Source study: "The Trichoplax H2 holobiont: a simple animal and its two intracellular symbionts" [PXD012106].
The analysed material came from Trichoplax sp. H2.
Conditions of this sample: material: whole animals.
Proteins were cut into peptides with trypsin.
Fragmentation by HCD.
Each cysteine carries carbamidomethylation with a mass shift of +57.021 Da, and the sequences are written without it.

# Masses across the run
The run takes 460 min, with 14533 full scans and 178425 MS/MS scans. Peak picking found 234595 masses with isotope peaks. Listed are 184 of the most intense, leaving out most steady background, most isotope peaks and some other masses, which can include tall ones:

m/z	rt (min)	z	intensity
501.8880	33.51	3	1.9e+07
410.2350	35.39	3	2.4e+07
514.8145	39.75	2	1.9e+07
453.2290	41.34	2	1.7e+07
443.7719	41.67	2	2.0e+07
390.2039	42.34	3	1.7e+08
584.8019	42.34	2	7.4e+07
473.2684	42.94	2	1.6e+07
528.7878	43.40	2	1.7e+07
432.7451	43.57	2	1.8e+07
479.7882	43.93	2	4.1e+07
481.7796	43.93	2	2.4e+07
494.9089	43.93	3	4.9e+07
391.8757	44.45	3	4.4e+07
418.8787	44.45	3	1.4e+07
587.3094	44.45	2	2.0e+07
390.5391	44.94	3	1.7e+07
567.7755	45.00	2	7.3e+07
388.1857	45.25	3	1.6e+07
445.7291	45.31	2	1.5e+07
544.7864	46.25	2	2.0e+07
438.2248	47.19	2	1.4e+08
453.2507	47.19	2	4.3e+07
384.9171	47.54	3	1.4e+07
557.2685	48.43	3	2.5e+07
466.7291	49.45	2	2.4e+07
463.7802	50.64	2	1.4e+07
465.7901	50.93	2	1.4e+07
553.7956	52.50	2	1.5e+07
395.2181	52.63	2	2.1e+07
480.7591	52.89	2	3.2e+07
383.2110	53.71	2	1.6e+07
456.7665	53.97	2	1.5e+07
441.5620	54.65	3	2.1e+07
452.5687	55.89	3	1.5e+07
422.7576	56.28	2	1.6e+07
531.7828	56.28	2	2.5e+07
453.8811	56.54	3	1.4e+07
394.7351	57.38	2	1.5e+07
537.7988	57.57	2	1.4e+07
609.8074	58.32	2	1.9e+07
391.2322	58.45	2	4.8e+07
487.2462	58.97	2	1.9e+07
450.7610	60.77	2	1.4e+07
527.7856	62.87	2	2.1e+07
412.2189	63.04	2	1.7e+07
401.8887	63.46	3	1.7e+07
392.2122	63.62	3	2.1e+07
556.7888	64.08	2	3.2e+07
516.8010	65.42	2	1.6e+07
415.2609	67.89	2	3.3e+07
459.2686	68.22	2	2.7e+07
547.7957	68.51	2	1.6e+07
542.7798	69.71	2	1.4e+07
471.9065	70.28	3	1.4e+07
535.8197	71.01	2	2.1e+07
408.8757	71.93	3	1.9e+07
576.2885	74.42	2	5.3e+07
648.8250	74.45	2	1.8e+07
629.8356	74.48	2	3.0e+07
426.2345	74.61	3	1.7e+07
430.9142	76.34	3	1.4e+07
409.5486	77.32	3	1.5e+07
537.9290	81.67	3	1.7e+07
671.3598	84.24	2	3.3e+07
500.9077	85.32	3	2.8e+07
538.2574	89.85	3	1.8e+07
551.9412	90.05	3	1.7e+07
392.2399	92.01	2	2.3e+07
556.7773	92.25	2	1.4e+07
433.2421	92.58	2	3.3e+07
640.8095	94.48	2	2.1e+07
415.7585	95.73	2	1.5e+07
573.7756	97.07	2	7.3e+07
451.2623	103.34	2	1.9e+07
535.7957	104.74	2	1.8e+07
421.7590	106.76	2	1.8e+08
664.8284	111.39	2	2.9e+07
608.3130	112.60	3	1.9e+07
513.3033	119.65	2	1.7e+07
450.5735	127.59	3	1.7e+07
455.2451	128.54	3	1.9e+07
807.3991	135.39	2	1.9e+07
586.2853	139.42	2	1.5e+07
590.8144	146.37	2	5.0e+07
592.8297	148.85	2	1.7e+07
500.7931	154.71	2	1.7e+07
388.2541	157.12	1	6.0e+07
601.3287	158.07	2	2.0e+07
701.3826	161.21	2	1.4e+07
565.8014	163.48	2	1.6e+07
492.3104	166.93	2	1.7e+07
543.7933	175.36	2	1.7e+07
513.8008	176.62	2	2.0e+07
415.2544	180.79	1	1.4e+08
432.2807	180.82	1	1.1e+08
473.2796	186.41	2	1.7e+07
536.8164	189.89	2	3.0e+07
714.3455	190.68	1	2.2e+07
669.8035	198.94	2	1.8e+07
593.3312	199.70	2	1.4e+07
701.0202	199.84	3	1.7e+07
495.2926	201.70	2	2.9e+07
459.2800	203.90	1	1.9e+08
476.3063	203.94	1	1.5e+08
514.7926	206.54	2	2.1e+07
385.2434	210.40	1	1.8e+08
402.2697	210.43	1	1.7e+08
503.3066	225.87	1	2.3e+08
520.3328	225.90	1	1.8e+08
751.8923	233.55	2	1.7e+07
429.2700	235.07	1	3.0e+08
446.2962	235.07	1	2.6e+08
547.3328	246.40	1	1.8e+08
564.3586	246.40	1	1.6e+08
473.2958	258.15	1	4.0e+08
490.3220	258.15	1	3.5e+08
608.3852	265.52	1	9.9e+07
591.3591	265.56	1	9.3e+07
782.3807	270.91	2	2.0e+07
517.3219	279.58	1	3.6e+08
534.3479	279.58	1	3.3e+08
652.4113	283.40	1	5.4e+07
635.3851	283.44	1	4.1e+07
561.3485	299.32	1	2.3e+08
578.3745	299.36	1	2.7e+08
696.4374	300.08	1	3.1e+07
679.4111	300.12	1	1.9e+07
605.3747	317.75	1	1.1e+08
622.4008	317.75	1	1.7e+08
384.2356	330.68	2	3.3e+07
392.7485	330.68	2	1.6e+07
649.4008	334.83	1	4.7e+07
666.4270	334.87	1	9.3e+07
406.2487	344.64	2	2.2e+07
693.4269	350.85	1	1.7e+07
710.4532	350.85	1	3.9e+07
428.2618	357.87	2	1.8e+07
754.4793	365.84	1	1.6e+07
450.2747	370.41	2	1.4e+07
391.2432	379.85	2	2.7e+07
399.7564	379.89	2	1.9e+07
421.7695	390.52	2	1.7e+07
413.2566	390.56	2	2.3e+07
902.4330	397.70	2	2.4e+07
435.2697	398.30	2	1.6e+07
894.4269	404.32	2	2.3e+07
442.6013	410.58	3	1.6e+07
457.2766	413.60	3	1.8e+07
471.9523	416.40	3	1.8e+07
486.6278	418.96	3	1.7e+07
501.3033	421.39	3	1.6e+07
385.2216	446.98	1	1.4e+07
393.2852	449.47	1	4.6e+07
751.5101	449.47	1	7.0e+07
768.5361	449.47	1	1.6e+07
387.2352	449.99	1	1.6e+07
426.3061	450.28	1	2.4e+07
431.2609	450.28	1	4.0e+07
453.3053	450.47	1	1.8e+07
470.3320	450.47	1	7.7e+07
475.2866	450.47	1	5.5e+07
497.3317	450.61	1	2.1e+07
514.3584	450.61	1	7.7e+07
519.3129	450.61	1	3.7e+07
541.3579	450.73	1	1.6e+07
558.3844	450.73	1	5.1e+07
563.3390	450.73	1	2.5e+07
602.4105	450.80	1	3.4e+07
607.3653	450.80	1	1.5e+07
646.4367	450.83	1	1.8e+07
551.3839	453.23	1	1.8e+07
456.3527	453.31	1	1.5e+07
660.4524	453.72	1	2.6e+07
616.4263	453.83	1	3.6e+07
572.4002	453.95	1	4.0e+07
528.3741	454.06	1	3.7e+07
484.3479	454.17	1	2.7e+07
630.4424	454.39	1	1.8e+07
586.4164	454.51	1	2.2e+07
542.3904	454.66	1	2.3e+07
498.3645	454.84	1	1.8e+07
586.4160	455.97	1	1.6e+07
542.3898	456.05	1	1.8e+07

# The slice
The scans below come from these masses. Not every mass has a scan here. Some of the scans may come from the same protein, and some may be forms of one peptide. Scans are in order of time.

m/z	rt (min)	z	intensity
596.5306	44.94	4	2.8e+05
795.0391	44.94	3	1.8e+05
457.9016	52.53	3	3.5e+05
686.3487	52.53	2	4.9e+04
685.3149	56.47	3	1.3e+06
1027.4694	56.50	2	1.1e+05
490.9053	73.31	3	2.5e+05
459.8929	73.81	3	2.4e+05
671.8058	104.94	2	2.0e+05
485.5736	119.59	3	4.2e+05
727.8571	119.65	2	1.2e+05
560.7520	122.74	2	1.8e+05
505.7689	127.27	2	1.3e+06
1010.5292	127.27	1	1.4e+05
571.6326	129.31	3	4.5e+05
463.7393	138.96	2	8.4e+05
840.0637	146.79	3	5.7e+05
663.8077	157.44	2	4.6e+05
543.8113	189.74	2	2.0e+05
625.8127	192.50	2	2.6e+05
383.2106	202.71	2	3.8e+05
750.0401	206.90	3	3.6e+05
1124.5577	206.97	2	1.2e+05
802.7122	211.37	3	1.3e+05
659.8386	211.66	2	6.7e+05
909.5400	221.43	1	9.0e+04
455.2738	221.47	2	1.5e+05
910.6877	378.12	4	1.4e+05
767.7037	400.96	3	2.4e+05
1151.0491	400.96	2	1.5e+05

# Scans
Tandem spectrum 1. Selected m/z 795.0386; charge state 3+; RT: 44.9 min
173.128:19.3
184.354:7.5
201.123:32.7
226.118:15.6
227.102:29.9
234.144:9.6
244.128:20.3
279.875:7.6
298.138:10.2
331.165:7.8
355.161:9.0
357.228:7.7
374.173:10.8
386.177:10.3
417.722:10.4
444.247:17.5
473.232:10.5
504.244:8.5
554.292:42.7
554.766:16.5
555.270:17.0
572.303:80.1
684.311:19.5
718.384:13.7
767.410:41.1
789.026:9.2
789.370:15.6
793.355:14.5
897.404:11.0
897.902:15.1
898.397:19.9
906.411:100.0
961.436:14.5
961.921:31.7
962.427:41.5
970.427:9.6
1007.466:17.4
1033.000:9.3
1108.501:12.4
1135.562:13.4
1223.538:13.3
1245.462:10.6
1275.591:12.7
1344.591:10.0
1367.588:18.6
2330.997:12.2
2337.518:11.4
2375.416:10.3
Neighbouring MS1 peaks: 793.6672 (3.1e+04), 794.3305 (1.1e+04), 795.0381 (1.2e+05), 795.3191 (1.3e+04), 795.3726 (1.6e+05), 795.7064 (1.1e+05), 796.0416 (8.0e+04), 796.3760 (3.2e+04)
Labelled peaks: 234.144 y2, 718.384 y6, 1007.466 y9, 504.244 y9^2+, 1108.501 y10, 554.766 y10^2+, 1223.538 y11, 1367.588 y13, 684.311 y13^2+, 793.355 y15^2+, 906.411 y17^2+, 970.427 y18^2+, 201.123 b2, 444.247 b4, 572.303 b5, 473.232 b8^2+, 1275.591 b12, 897.404 b17^2+, 331.165 y3-17, 897.902 y17-17^2+, 961.436 y18-18^2+, 961.921 y18-17^2+, 298.138 b3-18, 554.292 b5-18, 555.270 b5-17, 173.128 a2, 789.026 parent-18^3+, 789.370 parent-17^3+, 226.118 internal QP, 227.102 internal PE, 244.128 internal DK, 355.161 internal QPE, 374.173 internal PEF, 898.397 y17-17^2+ 13C, 962.427 y18-17^2+ 13C
Assignment: VTDKQPEFAGSDTSSDQNKNSK
Certainty: confident, 99%

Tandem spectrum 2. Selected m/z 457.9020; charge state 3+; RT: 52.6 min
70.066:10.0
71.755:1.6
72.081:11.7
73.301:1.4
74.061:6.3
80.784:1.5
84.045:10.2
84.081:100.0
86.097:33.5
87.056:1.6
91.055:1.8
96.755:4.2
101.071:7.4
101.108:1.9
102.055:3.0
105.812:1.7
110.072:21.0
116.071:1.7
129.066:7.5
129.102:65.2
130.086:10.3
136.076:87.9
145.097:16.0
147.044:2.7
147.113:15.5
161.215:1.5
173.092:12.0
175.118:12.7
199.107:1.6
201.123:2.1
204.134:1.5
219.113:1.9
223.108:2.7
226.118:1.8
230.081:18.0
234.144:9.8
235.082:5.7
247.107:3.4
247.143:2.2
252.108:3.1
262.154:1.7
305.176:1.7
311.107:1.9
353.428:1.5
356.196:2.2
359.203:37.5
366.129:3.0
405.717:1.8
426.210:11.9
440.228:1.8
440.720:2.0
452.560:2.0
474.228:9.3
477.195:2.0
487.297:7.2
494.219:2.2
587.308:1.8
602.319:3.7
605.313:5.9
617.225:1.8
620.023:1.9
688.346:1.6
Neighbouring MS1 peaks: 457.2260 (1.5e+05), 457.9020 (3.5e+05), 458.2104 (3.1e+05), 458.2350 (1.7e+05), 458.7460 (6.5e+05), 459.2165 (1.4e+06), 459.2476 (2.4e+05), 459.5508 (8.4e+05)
Labelled peaks: 175.118 y1, 262.154 y2, 359.203 y3, 474.228 y4, 602.319 y5, 494.219 b4, 477.195 b4-17, 101.108 a1, 366.129 internal YSD, 70.066 imm(P), 84.081 imm(K-17), 86.097 imm(L/I), 136.076 imm(Y)
Assignment: KYSDIYKDPSR
Certainty: confident, 98%

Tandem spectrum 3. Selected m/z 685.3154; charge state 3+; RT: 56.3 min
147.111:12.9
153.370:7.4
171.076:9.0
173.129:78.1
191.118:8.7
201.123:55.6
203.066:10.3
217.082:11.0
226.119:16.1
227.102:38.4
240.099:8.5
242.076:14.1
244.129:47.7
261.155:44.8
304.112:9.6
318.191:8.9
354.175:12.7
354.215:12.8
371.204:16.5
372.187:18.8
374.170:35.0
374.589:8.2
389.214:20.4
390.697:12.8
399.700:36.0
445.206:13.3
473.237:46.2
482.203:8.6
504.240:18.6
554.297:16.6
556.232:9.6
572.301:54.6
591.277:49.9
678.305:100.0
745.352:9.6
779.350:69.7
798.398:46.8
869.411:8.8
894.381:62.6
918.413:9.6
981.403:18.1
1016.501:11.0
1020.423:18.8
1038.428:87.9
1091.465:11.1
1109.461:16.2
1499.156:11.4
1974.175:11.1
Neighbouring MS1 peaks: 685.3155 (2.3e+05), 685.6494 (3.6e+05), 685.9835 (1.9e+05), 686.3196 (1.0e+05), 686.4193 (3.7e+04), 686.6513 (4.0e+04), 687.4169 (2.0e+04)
Compared with scan 1, the neutral mass is about 329.17 Da lighter. Shared peaks include scan 1's b2, b5 and b8^2+. Moved by the same mass: scan 1's y6 to 389.214 (y3 here), y9 to 678.305 (y6 here), y10 to 779.350 (y7 here), y11 to 894.381 (y8 here), y13 to 1038.428 (y10 here).
Labelled peaks: 147.111 y1, 261.155 y2, 389.214 y3, 504.240 y4, 591.277 y5, 678.305 y6, 779.350 y7, 894.381 y8, 981.403 y9, 1038.428 y10, 1109.461 y11, 201.123 b2, 572.301 b5, 798.398 b7, 399.700 b7^2+, 473.237 b8^2+, 1016.501 b9, 244.129 y2-17, 371.204 y3-18, 372.187 y3-17, 482.203 y9-18^2+, 1020.423 y10-18, 1091.465 y11-18, 918.413 y17-18^2+, 554.297 b5-18, 390.697 b7-18^2+, 173.129 a2, 203.066 internal SD, 217.082 internal TD, 226.119 internal QP, 227.102 internal PE, 304.112 internal SDT, 354.215 internal KQP, 374.170 internal PEF, 445.206 internal PEFA
Assignment: VTDKQPEFAGSDTSSDQNK
Certainty: confident, 99%

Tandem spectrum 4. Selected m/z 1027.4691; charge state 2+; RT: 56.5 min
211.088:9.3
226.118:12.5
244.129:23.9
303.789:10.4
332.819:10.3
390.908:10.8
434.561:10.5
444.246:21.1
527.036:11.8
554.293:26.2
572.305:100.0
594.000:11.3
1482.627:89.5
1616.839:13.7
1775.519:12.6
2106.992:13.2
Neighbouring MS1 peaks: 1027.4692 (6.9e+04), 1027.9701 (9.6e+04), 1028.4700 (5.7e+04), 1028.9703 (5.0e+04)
Labelled peaks: 1482.627 y14, 444.246 b4, 572.305 b5, 244.129 y2-17, 554.293 b5-18, 226.118 internal QP
Assignment: VTDKQPEFAGSDTSSDQNK
Certainty: possible, 60%
Not ruled out: none of these, possible, 40%

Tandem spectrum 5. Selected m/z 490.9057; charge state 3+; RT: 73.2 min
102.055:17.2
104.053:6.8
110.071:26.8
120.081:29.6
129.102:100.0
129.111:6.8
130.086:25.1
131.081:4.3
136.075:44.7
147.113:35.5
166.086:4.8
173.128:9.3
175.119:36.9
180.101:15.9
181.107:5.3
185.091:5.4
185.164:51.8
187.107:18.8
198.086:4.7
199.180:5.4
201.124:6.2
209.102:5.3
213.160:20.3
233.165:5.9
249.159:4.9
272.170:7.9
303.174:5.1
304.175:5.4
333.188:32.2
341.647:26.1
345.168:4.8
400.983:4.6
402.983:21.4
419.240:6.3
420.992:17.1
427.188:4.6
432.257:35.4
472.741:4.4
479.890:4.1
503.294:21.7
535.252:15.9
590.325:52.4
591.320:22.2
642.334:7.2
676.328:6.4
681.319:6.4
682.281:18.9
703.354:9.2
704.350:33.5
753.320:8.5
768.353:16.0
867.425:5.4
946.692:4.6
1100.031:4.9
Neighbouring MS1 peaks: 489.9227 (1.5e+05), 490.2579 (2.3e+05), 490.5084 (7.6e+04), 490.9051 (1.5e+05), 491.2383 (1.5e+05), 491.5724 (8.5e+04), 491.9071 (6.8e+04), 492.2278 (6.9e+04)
Labelled peaks: 175.119 y1, 432.257 y4, 503.294 y5, 590.325 y6, 333.188 b3, 535.252 b5, 682.281 b6, 341.647 b6^2+, 753.320 b7, 104.053 imm(M), 120.081 imm(F)
Assignment: KGFSDM(+15.99)AQSAVTGR
Certainty: confident, 99%

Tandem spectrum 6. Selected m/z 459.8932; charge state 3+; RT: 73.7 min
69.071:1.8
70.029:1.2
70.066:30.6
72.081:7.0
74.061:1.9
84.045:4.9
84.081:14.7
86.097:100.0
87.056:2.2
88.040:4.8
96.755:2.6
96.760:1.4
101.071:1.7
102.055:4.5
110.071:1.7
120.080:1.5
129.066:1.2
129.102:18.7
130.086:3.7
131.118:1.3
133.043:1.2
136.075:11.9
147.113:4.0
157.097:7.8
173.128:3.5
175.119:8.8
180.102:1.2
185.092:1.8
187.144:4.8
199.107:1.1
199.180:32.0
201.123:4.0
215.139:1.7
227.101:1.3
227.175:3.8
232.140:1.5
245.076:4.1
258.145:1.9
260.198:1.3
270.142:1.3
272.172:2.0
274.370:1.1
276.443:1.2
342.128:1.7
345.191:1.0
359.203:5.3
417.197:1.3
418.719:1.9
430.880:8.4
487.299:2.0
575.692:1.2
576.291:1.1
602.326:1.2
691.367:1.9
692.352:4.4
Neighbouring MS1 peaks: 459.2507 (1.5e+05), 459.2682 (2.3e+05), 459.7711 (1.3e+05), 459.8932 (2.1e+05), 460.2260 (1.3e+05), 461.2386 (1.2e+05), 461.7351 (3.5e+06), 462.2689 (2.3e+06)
Labelled peaks: 175.119 y1, 272.172 y2, 359.203 y3, 487.299 y4, 602.326 y5, 418.719 y7^2+, 430.880 y11^3+, 185.092 b2, 157.097 a2, 199.107 internal PE-28, 227.101 internal PE, 245.076 internal ED, 342.128 internal PED, 70.066 imm(P), 84.045 imm(E-18), 84.081 imm(K-17), 86.097 imm(L/I), 88.040 imm(D), 102.055 imm(E), 136.075 imm(Y)
Assignment: SPEDLYADKSPR
Certainty: confident, 99%

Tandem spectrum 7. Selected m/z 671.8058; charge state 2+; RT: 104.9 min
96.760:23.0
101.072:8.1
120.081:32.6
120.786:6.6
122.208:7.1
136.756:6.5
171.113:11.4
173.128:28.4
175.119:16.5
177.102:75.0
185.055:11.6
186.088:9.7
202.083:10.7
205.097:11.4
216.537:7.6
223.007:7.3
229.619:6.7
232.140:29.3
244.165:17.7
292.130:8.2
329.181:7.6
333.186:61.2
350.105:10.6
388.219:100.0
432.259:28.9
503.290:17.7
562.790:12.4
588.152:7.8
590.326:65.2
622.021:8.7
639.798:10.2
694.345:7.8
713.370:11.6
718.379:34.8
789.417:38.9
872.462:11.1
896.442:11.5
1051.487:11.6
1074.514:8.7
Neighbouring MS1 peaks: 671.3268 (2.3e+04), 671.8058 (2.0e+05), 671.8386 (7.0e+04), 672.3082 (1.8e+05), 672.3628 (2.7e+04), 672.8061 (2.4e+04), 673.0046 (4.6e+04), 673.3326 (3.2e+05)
Compared with scan 5, this peptide measures about 128.10 Da lighter. The peaks in common include that scan's y1, y4, y5 and y6.
Labelled peaks: 175.119 y1, 232.140 y2, 333.186 y3, 432.259 y4, 503.290 y5, 590.326 y6, 718.379 y7, 789.417 y8, 1051.487 y10, 205.097 b2, 292.130 b3, 872.462 y9-64, 1074.514 y11-64, 177.102 a2, 171.113 internal AV, 329.181 internal AVTG, 101.072 imm(Q), 120.081 imm(F)
Assignment: GFSDM(+15.99)AQSAVTGR
Certainty: confident, 99%

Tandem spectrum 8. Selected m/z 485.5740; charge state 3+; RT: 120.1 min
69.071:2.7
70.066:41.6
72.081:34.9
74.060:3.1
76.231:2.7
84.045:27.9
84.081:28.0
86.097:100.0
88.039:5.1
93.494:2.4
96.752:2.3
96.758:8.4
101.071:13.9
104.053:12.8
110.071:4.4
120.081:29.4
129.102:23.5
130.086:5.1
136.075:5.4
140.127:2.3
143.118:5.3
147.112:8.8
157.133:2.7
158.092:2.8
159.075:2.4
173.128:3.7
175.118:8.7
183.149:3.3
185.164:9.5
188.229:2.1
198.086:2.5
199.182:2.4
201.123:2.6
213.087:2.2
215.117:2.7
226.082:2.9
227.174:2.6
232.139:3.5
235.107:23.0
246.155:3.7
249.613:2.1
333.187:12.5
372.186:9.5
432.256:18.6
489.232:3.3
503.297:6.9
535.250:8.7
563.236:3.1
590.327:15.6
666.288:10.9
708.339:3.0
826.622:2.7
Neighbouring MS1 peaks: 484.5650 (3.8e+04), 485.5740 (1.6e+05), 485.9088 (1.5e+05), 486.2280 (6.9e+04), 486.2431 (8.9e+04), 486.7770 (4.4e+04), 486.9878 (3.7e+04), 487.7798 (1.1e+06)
Against scan 5, this peptide measures about 16.00 Da lighter. Recurring here: that scan's b3, b5, y1, y4, y5 and y6. Moved by the same mass: scan 5's b6 to 666.288.
Labelled peaks: 175.118 y1, 232.139 y2, 432.256 y4, 503.297 y5, 590.327 y6, 333.187 b3, 535.250 b5, 666.288 b6, 158.092 y1-17, 215.117 y2-17, 72.081 imm(V), 74.060 imm(T), 84.045 imm(Q-17), 84.081 imm(K-17), 88.039 imm(D), 101.071 imm(Q), 104.053 imm(M), 120.081 imm(F)
Assignment: KGFSDMAQSAVTGR
Certainty: confident, 99%

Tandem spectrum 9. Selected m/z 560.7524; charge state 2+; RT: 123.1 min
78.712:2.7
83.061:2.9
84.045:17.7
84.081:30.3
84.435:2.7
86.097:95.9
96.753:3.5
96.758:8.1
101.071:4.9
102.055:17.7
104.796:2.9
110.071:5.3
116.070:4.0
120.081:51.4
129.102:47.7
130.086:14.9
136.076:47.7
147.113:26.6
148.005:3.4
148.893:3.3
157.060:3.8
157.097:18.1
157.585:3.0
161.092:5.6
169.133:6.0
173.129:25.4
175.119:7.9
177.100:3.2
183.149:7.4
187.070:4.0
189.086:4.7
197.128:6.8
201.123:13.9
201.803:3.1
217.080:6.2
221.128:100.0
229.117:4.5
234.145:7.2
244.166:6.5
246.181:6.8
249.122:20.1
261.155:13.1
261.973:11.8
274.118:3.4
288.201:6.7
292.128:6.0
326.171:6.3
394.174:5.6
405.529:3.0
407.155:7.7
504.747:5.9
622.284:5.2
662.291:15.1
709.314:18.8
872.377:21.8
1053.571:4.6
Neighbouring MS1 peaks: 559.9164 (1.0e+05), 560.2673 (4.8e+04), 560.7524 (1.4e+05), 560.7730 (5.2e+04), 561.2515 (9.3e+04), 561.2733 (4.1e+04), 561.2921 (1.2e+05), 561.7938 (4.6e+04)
Labelled peaks: 147.113 y1, 234.145 y2, 394.174 y3, 622.284 y5, 709.314 y6, 872.377 y7, 249.122 b2, 129.102 y1-18, 130.086 y1-17, 221.128 a2, 173.129 internal SL-28, 201.123 internal SL, 229.117 internal LD, 84.081 imm(K-17), 86.097 imm(L/I), 120.081 imm(F), 136.076 imm(Y)
Assignment: TFYSLDCSK
Certainty: confident, 99%

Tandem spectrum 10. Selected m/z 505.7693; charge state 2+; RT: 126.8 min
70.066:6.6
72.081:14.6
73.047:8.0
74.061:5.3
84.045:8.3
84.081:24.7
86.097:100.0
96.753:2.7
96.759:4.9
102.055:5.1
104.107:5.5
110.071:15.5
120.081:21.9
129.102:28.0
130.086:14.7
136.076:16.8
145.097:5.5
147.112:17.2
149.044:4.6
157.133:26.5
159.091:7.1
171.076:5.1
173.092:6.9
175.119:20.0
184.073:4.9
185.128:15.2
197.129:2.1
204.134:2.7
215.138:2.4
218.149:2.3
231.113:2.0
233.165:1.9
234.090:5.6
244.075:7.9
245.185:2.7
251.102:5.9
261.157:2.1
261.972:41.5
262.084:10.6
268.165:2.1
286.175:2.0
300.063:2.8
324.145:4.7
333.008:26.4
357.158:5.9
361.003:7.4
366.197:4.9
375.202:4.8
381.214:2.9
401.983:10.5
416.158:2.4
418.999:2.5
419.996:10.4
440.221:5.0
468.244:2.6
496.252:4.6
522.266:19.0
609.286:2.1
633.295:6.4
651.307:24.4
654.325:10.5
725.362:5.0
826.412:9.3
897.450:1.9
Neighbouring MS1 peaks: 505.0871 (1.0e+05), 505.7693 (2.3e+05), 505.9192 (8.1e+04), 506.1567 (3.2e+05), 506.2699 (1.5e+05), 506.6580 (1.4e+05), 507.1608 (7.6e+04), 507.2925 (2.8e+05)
Labelled peaks: 147.112 y1, 218.149 y2, 381.214 y3, 468.244 y4, 654.325 y5, 725.362 y6, 826.412 y7, 897.450 y8, 185.128 b2, 286.175 b3, 129.102 y1-18, 130.086 y1-17, 440.221 y8-18^2+, 268.165 b3-18, 157.133 a2, 74.061 imm(T), 84.081 imm(K-17), 86.097 imm(L/I), 136.076 imm(Y), 159.091 imm(W)
Assignment: LATAWSYAK
Certainty: confident, 99%

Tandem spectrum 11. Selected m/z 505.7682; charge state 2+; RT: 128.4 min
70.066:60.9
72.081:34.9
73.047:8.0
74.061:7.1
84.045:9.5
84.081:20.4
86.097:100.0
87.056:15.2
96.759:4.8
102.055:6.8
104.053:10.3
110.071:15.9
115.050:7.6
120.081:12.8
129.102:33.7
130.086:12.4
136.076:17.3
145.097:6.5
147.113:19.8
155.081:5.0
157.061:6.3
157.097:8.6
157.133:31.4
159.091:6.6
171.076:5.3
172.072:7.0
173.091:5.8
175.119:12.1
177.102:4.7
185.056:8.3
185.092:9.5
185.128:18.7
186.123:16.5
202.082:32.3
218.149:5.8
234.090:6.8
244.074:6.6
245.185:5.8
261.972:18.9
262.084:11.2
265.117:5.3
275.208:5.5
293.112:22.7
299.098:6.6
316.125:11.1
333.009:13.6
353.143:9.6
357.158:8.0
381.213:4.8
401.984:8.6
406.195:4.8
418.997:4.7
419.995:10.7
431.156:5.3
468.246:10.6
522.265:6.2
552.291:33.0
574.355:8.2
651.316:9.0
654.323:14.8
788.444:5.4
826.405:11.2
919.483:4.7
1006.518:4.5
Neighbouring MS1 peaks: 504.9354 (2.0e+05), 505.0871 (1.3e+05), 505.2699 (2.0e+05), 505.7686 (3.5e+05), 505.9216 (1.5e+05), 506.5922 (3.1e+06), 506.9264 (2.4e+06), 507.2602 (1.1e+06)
Same precursor as scan 10, but 2 min later. Recurring here: that scan's b2, y1, y2, y3, y4, y5 and y7.
Labelled peaks: 147.113 y1, 218.149 y2, 381.213 y3, 468.246 y4, 654.323 y5, 826.405 y7, 185.128 b2, 129.102 y1-18, 130.086 y1-17, 157.133 a2, 74.061 imm(T), 84.081 imm(K-17), 86.097 imm(L/I), 136.076 imm(Y), 159.091 imm(W)
Assignment: LATAWSYAK
Certainty: confident, 99%
Likely interfering peptide: SNNVPSMDVDALKK (3+, m/z 506.59): 202.082 b2, 275.208 y2, 316.125 b3, 574.355 y5, 788.444 y7, 1006.518 y9

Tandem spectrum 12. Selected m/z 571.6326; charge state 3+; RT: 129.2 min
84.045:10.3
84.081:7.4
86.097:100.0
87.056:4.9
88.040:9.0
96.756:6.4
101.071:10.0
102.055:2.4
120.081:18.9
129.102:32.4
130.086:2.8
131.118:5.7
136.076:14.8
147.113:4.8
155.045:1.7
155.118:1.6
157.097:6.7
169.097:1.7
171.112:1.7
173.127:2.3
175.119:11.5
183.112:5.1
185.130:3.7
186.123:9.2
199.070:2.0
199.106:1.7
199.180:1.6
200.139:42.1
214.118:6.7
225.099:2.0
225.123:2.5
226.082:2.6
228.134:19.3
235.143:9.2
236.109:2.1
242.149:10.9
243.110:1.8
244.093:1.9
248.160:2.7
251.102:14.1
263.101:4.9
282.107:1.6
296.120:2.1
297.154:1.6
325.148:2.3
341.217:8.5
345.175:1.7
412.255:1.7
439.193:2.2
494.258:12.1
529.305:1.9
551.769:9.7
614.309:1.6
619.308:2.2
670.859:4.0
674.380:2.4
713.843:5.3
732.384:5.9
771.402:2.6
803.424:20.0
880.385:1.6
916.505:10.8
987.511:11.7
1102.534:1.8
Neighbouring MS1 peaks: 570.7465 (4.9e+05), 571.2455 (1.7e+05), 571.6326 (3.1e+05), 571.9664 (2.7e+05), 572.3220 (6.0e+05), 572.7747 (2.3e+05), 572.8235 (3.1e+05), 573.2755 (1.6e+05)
Labelled peaks: 175.119 y1, 674.380 y5, 987.511 y8, 494.258 y8^2+, 1102.534 y9, 551.769 y9^2+, 157.097 b2, 200.139 y3-17^2+, 771.402 y6-18, 713.843 y12-17^2+, 129.102 a2, 171.112 internal PT-28, 186.123 internal NV-28, 199.106 internal PT, 214.118 internal NV, 242.149 internal IQ, 243.110 internal QN, 341.217 internal VIQ, 84.045 imm(E-18), 84.081 imm(K-17), 86.097 imm(L/I), 87.056 imm(N), 88.040 imm(D), 101.071 imm(Q), 102.055 imm(E)
Assignment: GVIQNVDPTDEEIKR
Certainty: probable, 90%

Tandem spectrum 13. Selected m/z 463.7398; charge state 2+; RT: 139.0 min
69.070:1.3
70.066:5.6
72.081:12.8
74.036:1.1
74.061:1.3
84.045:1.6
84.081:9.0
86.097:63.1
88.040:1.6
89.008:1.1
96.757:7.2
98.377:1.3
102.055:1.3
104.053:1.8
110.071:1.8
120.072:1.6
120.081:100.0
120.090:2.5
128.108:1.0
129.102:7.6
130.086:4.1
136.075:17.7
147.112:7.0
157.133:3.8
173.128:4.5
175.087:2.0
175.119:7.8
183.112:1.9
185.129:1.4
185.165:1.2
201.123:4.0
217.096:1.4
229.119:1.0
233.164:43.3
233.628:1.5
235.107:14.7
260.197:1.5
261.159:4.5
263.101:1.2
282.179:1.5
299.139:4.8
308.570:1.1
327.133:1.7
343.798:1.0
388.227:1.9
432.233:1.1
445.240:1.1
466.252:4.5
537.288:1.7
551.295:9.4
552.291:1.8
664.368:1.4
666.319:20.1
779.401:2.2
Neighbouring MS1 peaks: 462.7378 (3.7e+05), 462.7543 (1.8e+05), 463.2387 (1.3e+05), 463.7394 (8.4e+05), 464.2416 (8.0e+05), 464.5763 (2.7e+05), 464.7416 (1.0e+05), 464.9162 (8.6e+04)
Labelled peaks: 175.119 y1, 388.227 y3, 551.295 y4, 666.319 y5, 779.401 y6, 261.159 b2, 233.164 a2, 201.123 internal LD-28, 229.119 internal LD, 72.081 imm(V), 86.097 imm(L/I), 88.040 imm(D), 120.081 imm(F), 136.075 imm(Y)
Assignment: FLDYNVR
Certainty: probable, 95%

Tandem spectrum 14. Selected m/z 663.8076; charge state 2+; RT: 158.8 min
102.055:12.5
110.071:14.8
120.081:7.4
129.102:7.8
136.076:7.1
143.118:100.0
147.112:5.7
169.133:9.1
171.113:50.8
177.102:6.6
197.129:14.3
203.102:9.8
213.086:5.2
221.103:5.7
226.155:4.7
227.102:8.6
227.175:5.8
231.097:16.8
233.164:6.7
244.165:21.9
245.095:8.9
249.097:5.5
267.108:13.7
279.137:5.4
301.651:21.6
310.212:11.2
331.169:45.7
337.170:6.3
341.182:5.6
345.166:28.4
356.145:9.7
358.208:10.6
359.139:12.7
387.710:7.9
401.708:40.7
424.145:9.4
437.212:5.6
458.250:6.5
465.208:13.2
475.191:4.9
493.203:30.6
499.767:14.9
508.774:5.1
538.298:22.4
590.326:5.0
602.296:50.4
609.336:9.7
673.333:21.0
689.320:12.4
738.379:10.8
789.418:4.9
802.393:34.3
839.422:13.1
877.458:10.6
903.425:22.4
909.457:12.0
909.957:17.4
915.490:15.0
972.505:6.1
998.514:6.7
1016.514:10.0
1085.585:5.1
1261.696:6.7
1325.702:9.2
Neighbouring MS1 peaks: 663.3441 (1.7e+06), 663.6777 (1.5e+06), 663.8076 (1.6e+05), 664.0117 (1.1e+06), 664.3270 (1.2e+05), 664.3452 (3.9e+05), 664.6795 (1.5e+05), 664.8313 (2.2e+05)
Labelled peaks: 590.326 y6, 789.418 y8, 903.425 y9-17, 177.102 a2, 120.081 imm(F)
Assignment: GFSDMAQSAVTGR
Certainty: possible, 60%
Not ruled out: none of these, possible, 40%

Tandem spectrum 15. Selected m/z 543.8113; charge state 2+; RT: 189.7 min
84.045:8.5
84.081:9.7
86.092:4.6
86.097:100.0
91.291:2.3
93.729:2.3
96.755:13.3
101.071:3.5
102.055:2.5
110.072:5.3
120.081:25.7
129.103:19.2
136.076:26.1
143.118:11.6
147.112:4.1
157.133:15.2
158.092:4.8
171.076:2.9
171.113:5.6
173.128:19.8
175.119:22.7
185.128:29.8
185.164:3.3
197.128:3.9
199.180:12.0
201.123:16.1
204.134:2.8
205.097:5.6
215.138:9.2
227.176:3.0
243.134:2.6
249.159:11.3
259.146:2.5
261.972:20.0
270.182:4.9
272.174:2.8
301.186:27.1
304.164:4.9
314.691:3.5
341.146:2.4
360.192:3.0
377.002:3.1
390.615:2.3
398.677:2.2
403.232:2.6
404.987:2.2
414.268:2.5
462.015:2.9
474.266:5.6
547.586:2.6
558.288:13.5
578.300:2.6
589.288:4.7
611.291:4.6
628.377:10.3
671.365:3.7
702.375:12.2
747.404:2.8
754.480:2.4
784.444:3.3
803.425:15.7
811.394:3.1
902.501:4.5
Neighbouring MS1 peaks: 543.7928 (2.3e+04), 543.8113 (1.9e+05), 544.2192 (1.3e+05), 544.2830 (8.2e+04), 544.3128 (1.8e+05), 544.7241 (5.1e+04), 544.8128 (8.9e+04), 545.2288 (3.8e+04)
Labelled peaks: 175.119 y1, 403.232 y3, 474.266 y4, 589.288 y5, 702.375 y6, 803.425 y7, 902.501 y8, 185.128 b2, 158.092 y1-17, 157.133 a2, 86.097 imm(L/I)
Assignment: LAVTIDAIDR
Certainty: confident, 99%

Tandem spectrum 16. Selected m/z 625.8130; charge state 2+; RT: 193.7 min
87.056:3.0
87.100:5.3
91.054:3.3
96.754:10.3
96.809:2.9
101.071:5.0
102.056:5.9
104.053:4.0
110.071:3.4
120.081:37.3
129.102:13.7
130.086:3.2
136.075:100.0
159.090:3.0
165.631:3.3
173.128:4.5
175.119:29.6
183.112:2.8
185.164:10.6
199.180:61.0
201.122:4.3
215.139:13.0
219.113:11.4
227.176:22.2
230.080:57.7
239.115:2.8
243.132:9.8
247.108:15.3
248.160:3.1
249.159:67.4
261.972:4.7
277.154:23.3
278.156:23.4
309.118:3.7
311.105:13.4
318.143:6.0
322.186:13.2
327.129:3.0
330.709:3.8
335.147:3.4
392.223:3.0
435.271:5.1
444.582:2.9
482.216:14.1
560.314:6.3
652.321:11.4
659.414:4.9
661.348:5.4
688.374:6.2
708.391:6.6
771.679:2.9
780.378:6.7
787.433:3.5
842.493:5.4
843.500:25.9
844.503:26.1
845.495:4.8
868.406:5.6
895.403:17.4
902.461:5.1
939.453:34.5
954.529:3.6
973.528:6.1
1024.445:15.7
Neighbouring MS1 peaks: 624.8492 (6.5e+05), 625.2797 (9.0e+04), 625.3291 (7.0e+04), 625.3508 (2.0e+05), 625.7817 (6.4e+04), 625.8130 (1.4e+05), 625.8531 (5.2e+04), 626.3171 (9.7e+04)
Labelled peaks: 175.119 y1, 335.147 y2, 482.216 y3, 652.321 y5, 780.378 y6, 895.403 y7, 1024.445 y8, 227.176 b2, 199.180 a2, 101.071 imm(Q), 102.056 imm(E), 120.081 imm(F)
Assignment: LLEDQGLFCR
Certainty: confident, 99%

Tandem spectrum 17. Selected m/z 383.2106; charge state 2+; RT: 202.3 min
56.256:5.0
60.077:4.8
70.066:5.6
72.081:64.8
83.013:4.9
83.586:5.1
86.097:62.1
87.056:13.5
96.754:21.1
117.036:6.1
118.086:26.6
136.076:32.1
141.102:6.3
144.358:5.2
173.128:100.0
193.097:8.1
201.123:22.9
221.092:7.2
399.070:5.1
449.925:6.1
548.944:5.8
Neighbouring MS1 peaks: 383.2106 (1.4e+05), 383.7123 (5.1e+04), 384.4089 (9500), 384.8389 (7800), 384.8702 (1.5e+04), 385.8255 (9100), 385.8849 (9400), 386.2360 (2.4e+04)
Labelled peaks: 118.086 y1, 201.123 b2, 173.128 a2, 193.097 internal GY-28, 221.092 internal GY, 72.081 imm(V), 86.097 imm(L/I), 87.056 imm(N), 136.076 imm(Y)
Assignment: SIIGYNV
Certainty: likely, 75%
Not ruled out: none of these, unlikely, 25%

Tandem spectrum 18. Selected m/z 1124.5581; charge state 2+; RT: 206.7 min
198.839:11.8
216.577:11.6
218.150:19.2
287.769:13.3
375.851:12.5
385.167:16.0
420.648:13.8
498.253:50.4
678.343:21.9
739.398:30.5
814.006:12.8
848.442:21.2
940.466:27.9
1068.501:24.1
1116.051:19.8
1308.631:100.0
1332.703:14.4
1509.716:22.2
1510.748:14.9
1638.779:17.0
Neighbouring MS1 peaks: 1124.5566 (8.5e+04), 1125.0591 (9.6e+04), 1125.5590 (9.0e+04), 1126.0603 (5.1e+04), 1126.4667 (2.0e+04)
Labelled peaks: 218.150 y2, 678.343 y7, 848.442 y9, 1308.631 y13, 1509.716 y15, 498.253 b5, 739.398 b7, 940.466 b9, 1116.051 parent-17^2+, 385.167 internal PTGE
Assignment: LPTGEIQSNPSFEGLSTSNAAK
Certainty: probable, 90%

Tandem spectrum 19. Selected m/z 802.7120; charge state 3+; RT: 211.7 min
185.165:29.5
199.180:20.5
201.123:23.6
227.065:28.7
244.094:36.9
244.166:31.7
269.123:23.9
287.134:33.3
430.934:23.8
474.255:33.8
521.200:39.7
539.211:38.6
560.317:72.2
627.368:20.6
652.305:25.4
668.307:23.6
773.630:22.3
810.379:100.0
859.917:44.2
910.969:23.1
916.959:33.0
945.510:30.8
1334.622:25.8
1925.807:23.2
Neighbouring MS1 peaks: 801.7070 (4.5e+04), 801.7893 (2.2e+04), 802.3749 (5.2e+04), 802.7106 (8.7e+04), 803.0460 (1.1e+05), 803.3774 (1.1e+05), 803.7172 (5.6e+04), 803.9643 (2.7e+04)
Labelled peaks: 560.317 y4, 945.510 y9, 1334.622 y13, 810.379 y16^2+, 859.917 y17^2+, 227.065 b2-18, 287.134 internal GGAT
Assignment: EDQTTLVGDIGCGDGGATVHYLK
Certainty: possible, 60%
Not ruled out: none of these, possible, 40%

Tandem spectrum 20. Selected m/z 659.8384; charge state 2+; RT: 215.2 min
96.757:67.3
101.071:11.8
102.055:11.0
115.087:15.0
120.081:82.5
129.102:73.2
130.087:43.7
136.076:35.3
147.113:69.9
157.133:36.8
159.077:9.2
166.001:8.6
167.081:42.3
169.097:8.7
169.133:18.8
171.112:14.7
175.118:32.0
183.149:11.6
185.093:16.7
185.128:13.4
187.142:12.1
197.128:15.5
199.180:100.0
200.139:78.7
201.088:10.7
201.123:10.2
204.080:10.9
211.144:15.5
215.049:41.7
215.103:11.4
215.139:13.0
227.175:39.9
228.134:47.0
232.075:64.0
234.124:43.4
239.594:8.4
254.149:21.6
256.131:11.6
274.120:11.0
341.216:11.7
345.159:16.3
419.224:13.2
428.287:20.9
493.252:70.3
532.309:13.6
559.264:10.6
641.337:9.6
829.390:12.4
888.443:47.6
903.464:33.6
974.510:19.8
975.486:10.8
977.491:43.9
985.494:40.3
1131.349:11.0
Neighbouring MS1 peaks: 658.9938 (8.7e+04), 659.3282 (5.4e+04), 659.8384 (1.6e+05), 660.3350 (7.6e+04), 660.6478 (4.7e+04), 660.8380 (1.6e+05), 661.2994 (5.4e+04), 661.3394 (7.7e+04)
Labelled peaks: 147.113 y1, 419.224 y4, 532.309 y5, 974.510 y9, 232.075 b2, 345.159 b3, 129.102 y1-18, 130.087 y1-17, 200.139 y2-18, 201.123 y2-17, 204.080 a2, 102.055 imm(E)
Assignment: ACLAEEILSNAK
Certainty: confident, 99%

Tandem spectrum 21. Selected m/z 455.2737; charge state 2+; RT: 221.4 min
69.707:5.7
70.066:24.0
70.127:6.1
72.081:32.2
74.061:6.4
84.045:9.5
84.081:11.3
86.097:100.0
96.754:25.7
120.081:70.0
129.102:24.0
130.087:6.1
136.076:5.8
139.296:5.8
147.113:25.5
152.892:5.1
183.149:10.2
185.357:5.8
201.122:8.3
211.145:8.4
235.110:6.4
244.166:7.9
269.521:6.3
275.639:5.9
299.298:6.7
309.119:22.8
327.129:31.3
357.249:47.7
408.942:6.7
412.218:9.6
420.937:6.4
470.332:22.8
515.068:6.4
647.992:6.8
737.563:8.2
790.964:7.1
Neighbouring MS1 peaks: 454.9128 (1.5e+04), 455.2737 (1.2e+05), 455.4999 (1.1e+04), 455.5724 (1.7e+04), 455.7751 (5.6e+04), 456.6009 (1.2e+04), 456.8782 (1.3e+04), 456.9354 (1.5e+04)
Labelled peaks: 147.113 y1, 357.249 y3, 470.332 y4, 327.129 b3, 129.102 y1-18, 130.087 y1-17, 309.119 b3-18, 84.045 a1, 183.149 internal IP-28, 211.145 internal IP, 70.066 imm(P), 84.081 imm(K-17), 86.097 imm(L/I)
Assignment: (-17.03)-QSQIIPLK
Certainty: confident, 98%

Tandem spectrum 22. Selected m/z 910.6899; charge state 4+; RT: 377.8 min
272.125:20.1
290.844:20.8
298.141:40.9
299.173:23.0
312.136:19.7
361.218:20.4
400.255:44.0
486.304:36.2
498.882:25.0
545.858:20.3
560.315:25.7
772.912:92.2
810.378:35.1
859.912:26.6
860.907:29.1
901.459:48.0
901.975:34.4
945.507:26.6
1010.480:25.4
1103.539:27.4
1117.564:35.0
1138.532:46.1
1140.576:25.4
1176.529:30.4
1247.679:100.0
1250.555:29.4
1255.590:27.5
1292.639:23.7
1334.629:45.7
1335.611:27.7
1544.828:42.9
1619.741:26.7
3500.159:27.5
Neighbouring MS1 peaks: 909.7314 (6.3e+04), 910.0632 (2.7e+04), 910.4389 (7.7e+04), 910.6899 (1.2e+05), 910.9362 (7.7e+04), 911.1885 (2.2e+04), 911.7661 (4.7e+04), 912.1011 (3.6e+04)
Labelled peaks: 560.315 y4, 945.507 y9, 1117.564 y11, 1334.629 y13, 1619.741 y16, 810.378 y16^2+, 859.912 y17^2+
Assignment: LLEDQGLFCREDQTTLVGDIGCGDGGATVHYLK as its M+2 isotope
Certainty: possible, 60%
Not ruled out: none of these, possible, 40%

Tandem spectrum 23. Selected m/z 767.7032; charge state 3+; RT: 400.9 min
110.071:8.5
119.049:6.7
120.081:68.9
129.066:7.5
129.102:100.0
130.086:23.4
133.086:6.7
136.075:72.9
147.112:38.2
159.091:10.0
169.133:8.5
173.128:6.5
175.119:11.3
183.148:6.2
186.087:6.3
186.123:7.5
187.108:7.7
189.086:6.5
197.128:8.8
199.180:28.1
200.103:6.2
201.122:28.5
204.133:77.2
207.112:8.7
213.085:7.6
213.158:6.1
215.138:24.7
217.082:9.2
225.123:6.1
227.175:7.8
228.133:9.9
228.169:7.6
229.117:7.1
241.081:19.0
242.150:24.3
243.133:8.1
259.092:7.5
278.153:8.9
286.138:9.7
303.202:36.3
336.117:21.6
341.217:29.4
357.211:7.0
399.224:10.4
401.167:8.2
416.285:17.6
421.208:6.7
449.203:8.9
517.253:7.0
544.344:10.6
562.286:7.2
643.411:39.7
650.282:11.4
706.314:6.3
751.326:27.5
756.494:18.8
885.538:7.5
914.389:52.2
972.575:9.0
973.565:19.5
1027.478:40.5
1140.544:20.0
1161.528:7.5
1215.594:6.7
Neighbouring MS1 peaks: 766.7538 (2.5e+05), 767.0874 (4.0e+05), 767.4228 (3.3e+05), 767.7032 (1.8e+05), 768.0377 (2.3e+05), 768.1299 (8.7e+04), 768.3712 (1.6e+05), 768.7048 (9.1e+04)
Labelled peaks: 147.112 y1, 278.153 y2, 650.282 y5, 751.326 y6, 914.389 y7, 1027.478 y8, 1140.544 y9, 336.117 b3, 449.203 b4, 562.286 b5, 1161.528 b11, 129.102 y1-18, 130.086 y1-17, 421.208 a4, 286.138 internal GDI, 399.224 internal GDIL, 401.167 internal ADDV, 136.075 imm(Y)
Assignment: YGDILADDVAQLLYTNEEMK
Certainty: confident, 99%

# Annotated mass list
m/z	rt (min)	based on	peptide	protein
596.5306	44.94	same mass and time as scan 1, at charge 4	VTDKQPEFAGSDTSSDQNKNSK	Methyltransferase domain-containing protein (B3SAP8)
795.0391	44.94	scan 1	VTDKQPEFAGSDTSSDQNKNSK	Methyltransferase domain-containing protein (B3SAP8)
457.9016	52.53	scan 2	KYSDIYKDPSR	Methyltransferase domain-containing protein (B3SAP8)
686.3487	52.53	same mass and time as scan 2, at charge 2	KYSDIYKDPSR	Methyltransferase domain-containing protein (B3SAP8)
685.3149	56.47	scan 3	VTDKQPEFAGSDTSSDQNK	Methyltransferase domain-containing protein (B3SAP8)
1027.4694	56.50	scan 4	VTDKQPEFAGSDTSSDQNK (uncertain)	Methyltransferase domain-containing protein (B3SAP8), if the peptide is right
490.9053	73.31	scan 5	KGFSDM(+15.99)AQSAVTGR	ATP synthase subunit (B3RIG8)
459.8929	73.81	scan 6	SPEDLYADKSPR	Methyltransferase domain-containing protein (B3SAP8)
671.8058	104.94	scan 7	GFSDM(+15.99)AQSAVTGR	ATP synthase subunit (B3RIG8)
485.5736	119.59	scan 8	KGFSDMAQSAVTGR	ATP synthase subunit (B3RIG8)
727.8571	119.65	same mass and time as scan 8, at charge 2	KGFSDMAQSAVTGR	ATP synthase subunit (B3RIG8)
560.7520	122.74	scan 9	TFYSLDCSK	Radial spoke head protein 9 homolog (B3S0N2)
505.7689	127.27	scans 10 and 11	LATAWSYAK	ATP synthase subunit (B3RIG8)
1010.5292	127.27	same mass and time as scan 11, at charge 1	LATAWSYAK	ATP synthase subunit (B3RIG8)
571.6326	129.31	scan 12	GVIQNVDPTDEEIKR	Methyltransferase domain-containing protein (B3SAP8)
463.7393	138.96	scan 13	FLDYNVR	ATP synthase subunit (B3RIG8)
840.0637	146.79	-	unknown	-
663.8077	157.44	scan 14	GFSDMAQSAVTGR (uncertain)	ATP synthase subunit (B3RIG8), if the peptide is right
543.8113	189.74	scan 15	LAVTIDAIDR	Radial spoke head protein 9 homolog (B3S0N2)
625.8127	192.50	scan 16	LLEDQGLFCR	Methyltransferase domain-containing protein (B3SAP8)
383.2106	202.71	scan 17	SIIGYNV (uncertain)	ATP synthase subunit (B3RIG8), if the peptide is right
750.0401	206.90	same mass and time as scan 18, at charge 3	LPTGEIQSNPSFEGLSTSNAAK	Radial spoke head protein 9 homolog (B3S0N2)
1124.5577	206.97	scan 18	LPTGEIQSNPSFEGLSTSNAAK	Radial spoke head protein 9 homolog (B3S0N2)
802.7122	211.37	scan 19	EDQTTLVGDIGCGDGGATVHYLK (uncertain)	Methyltransferase domain-containing protein (B3SAP8), if the peptide is right
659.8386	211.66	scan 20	ACLAEEILSNAK	Methyltransferase domain-containing protein (B3SAP8)
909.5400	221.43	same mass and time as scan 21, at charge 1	(-17.03)-QSQIIPLK	Methyltransferase domain-containing protein (B3SAP8)
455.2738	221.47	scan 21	(-17.03)-QSQIIPLK	Methyltransferase domain-containing protein (B3SAP8)
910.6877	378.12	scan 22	LLEDQGLFCREDQTTLVGDIGCGDGGATVHYLK as its M+2 isotope (uncertain)	Methyltransferase domain-containing protein (B3SAP8), if the peptide is right
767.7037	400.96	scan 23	YGDILADDVAQLLYTNEEMK	Methyltransferase domain-containing protein (B3SAP8)
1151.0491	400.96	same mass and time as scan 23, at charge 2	YGDILADDVAQLLYTNEEMK	Methyltransferase domain-containing protein (B3SAP8)

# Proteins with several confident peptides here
- Scans 1, 2, 3, 6, 12, 16, 20, 21 and 23: 9 peptides of Methyltransferase domain-containing protein (TRIADDRAFT_61335, B3SAP8, Trichoplax adhaerens). These scans cover residues 40-49, 84-125, 131-150, 220-234, 269-279 and 303-314 of its 368 residues. Scans 4, 19 and 22 may belong here too.
- Scans 5, 7, 8, 10, 11 and 13: 4 peptides of ATP synthase subunit (TRIADDRAFT_51313, B3RIG8, Trichoplax adhaerens). These scans cover residues 38-46 and 62-82 of its 114 residues. Scans 14 and 17 may belong here too.
- Scans 9, 15 and 18: 3 peptides of Radial spoke head protein 9 homolog (TRIADDRAFT_26904, B3S0N2, Trichoplax adhaerens). These scans cover residues 73-81, 141-150 and 163-184 of its 277 residues.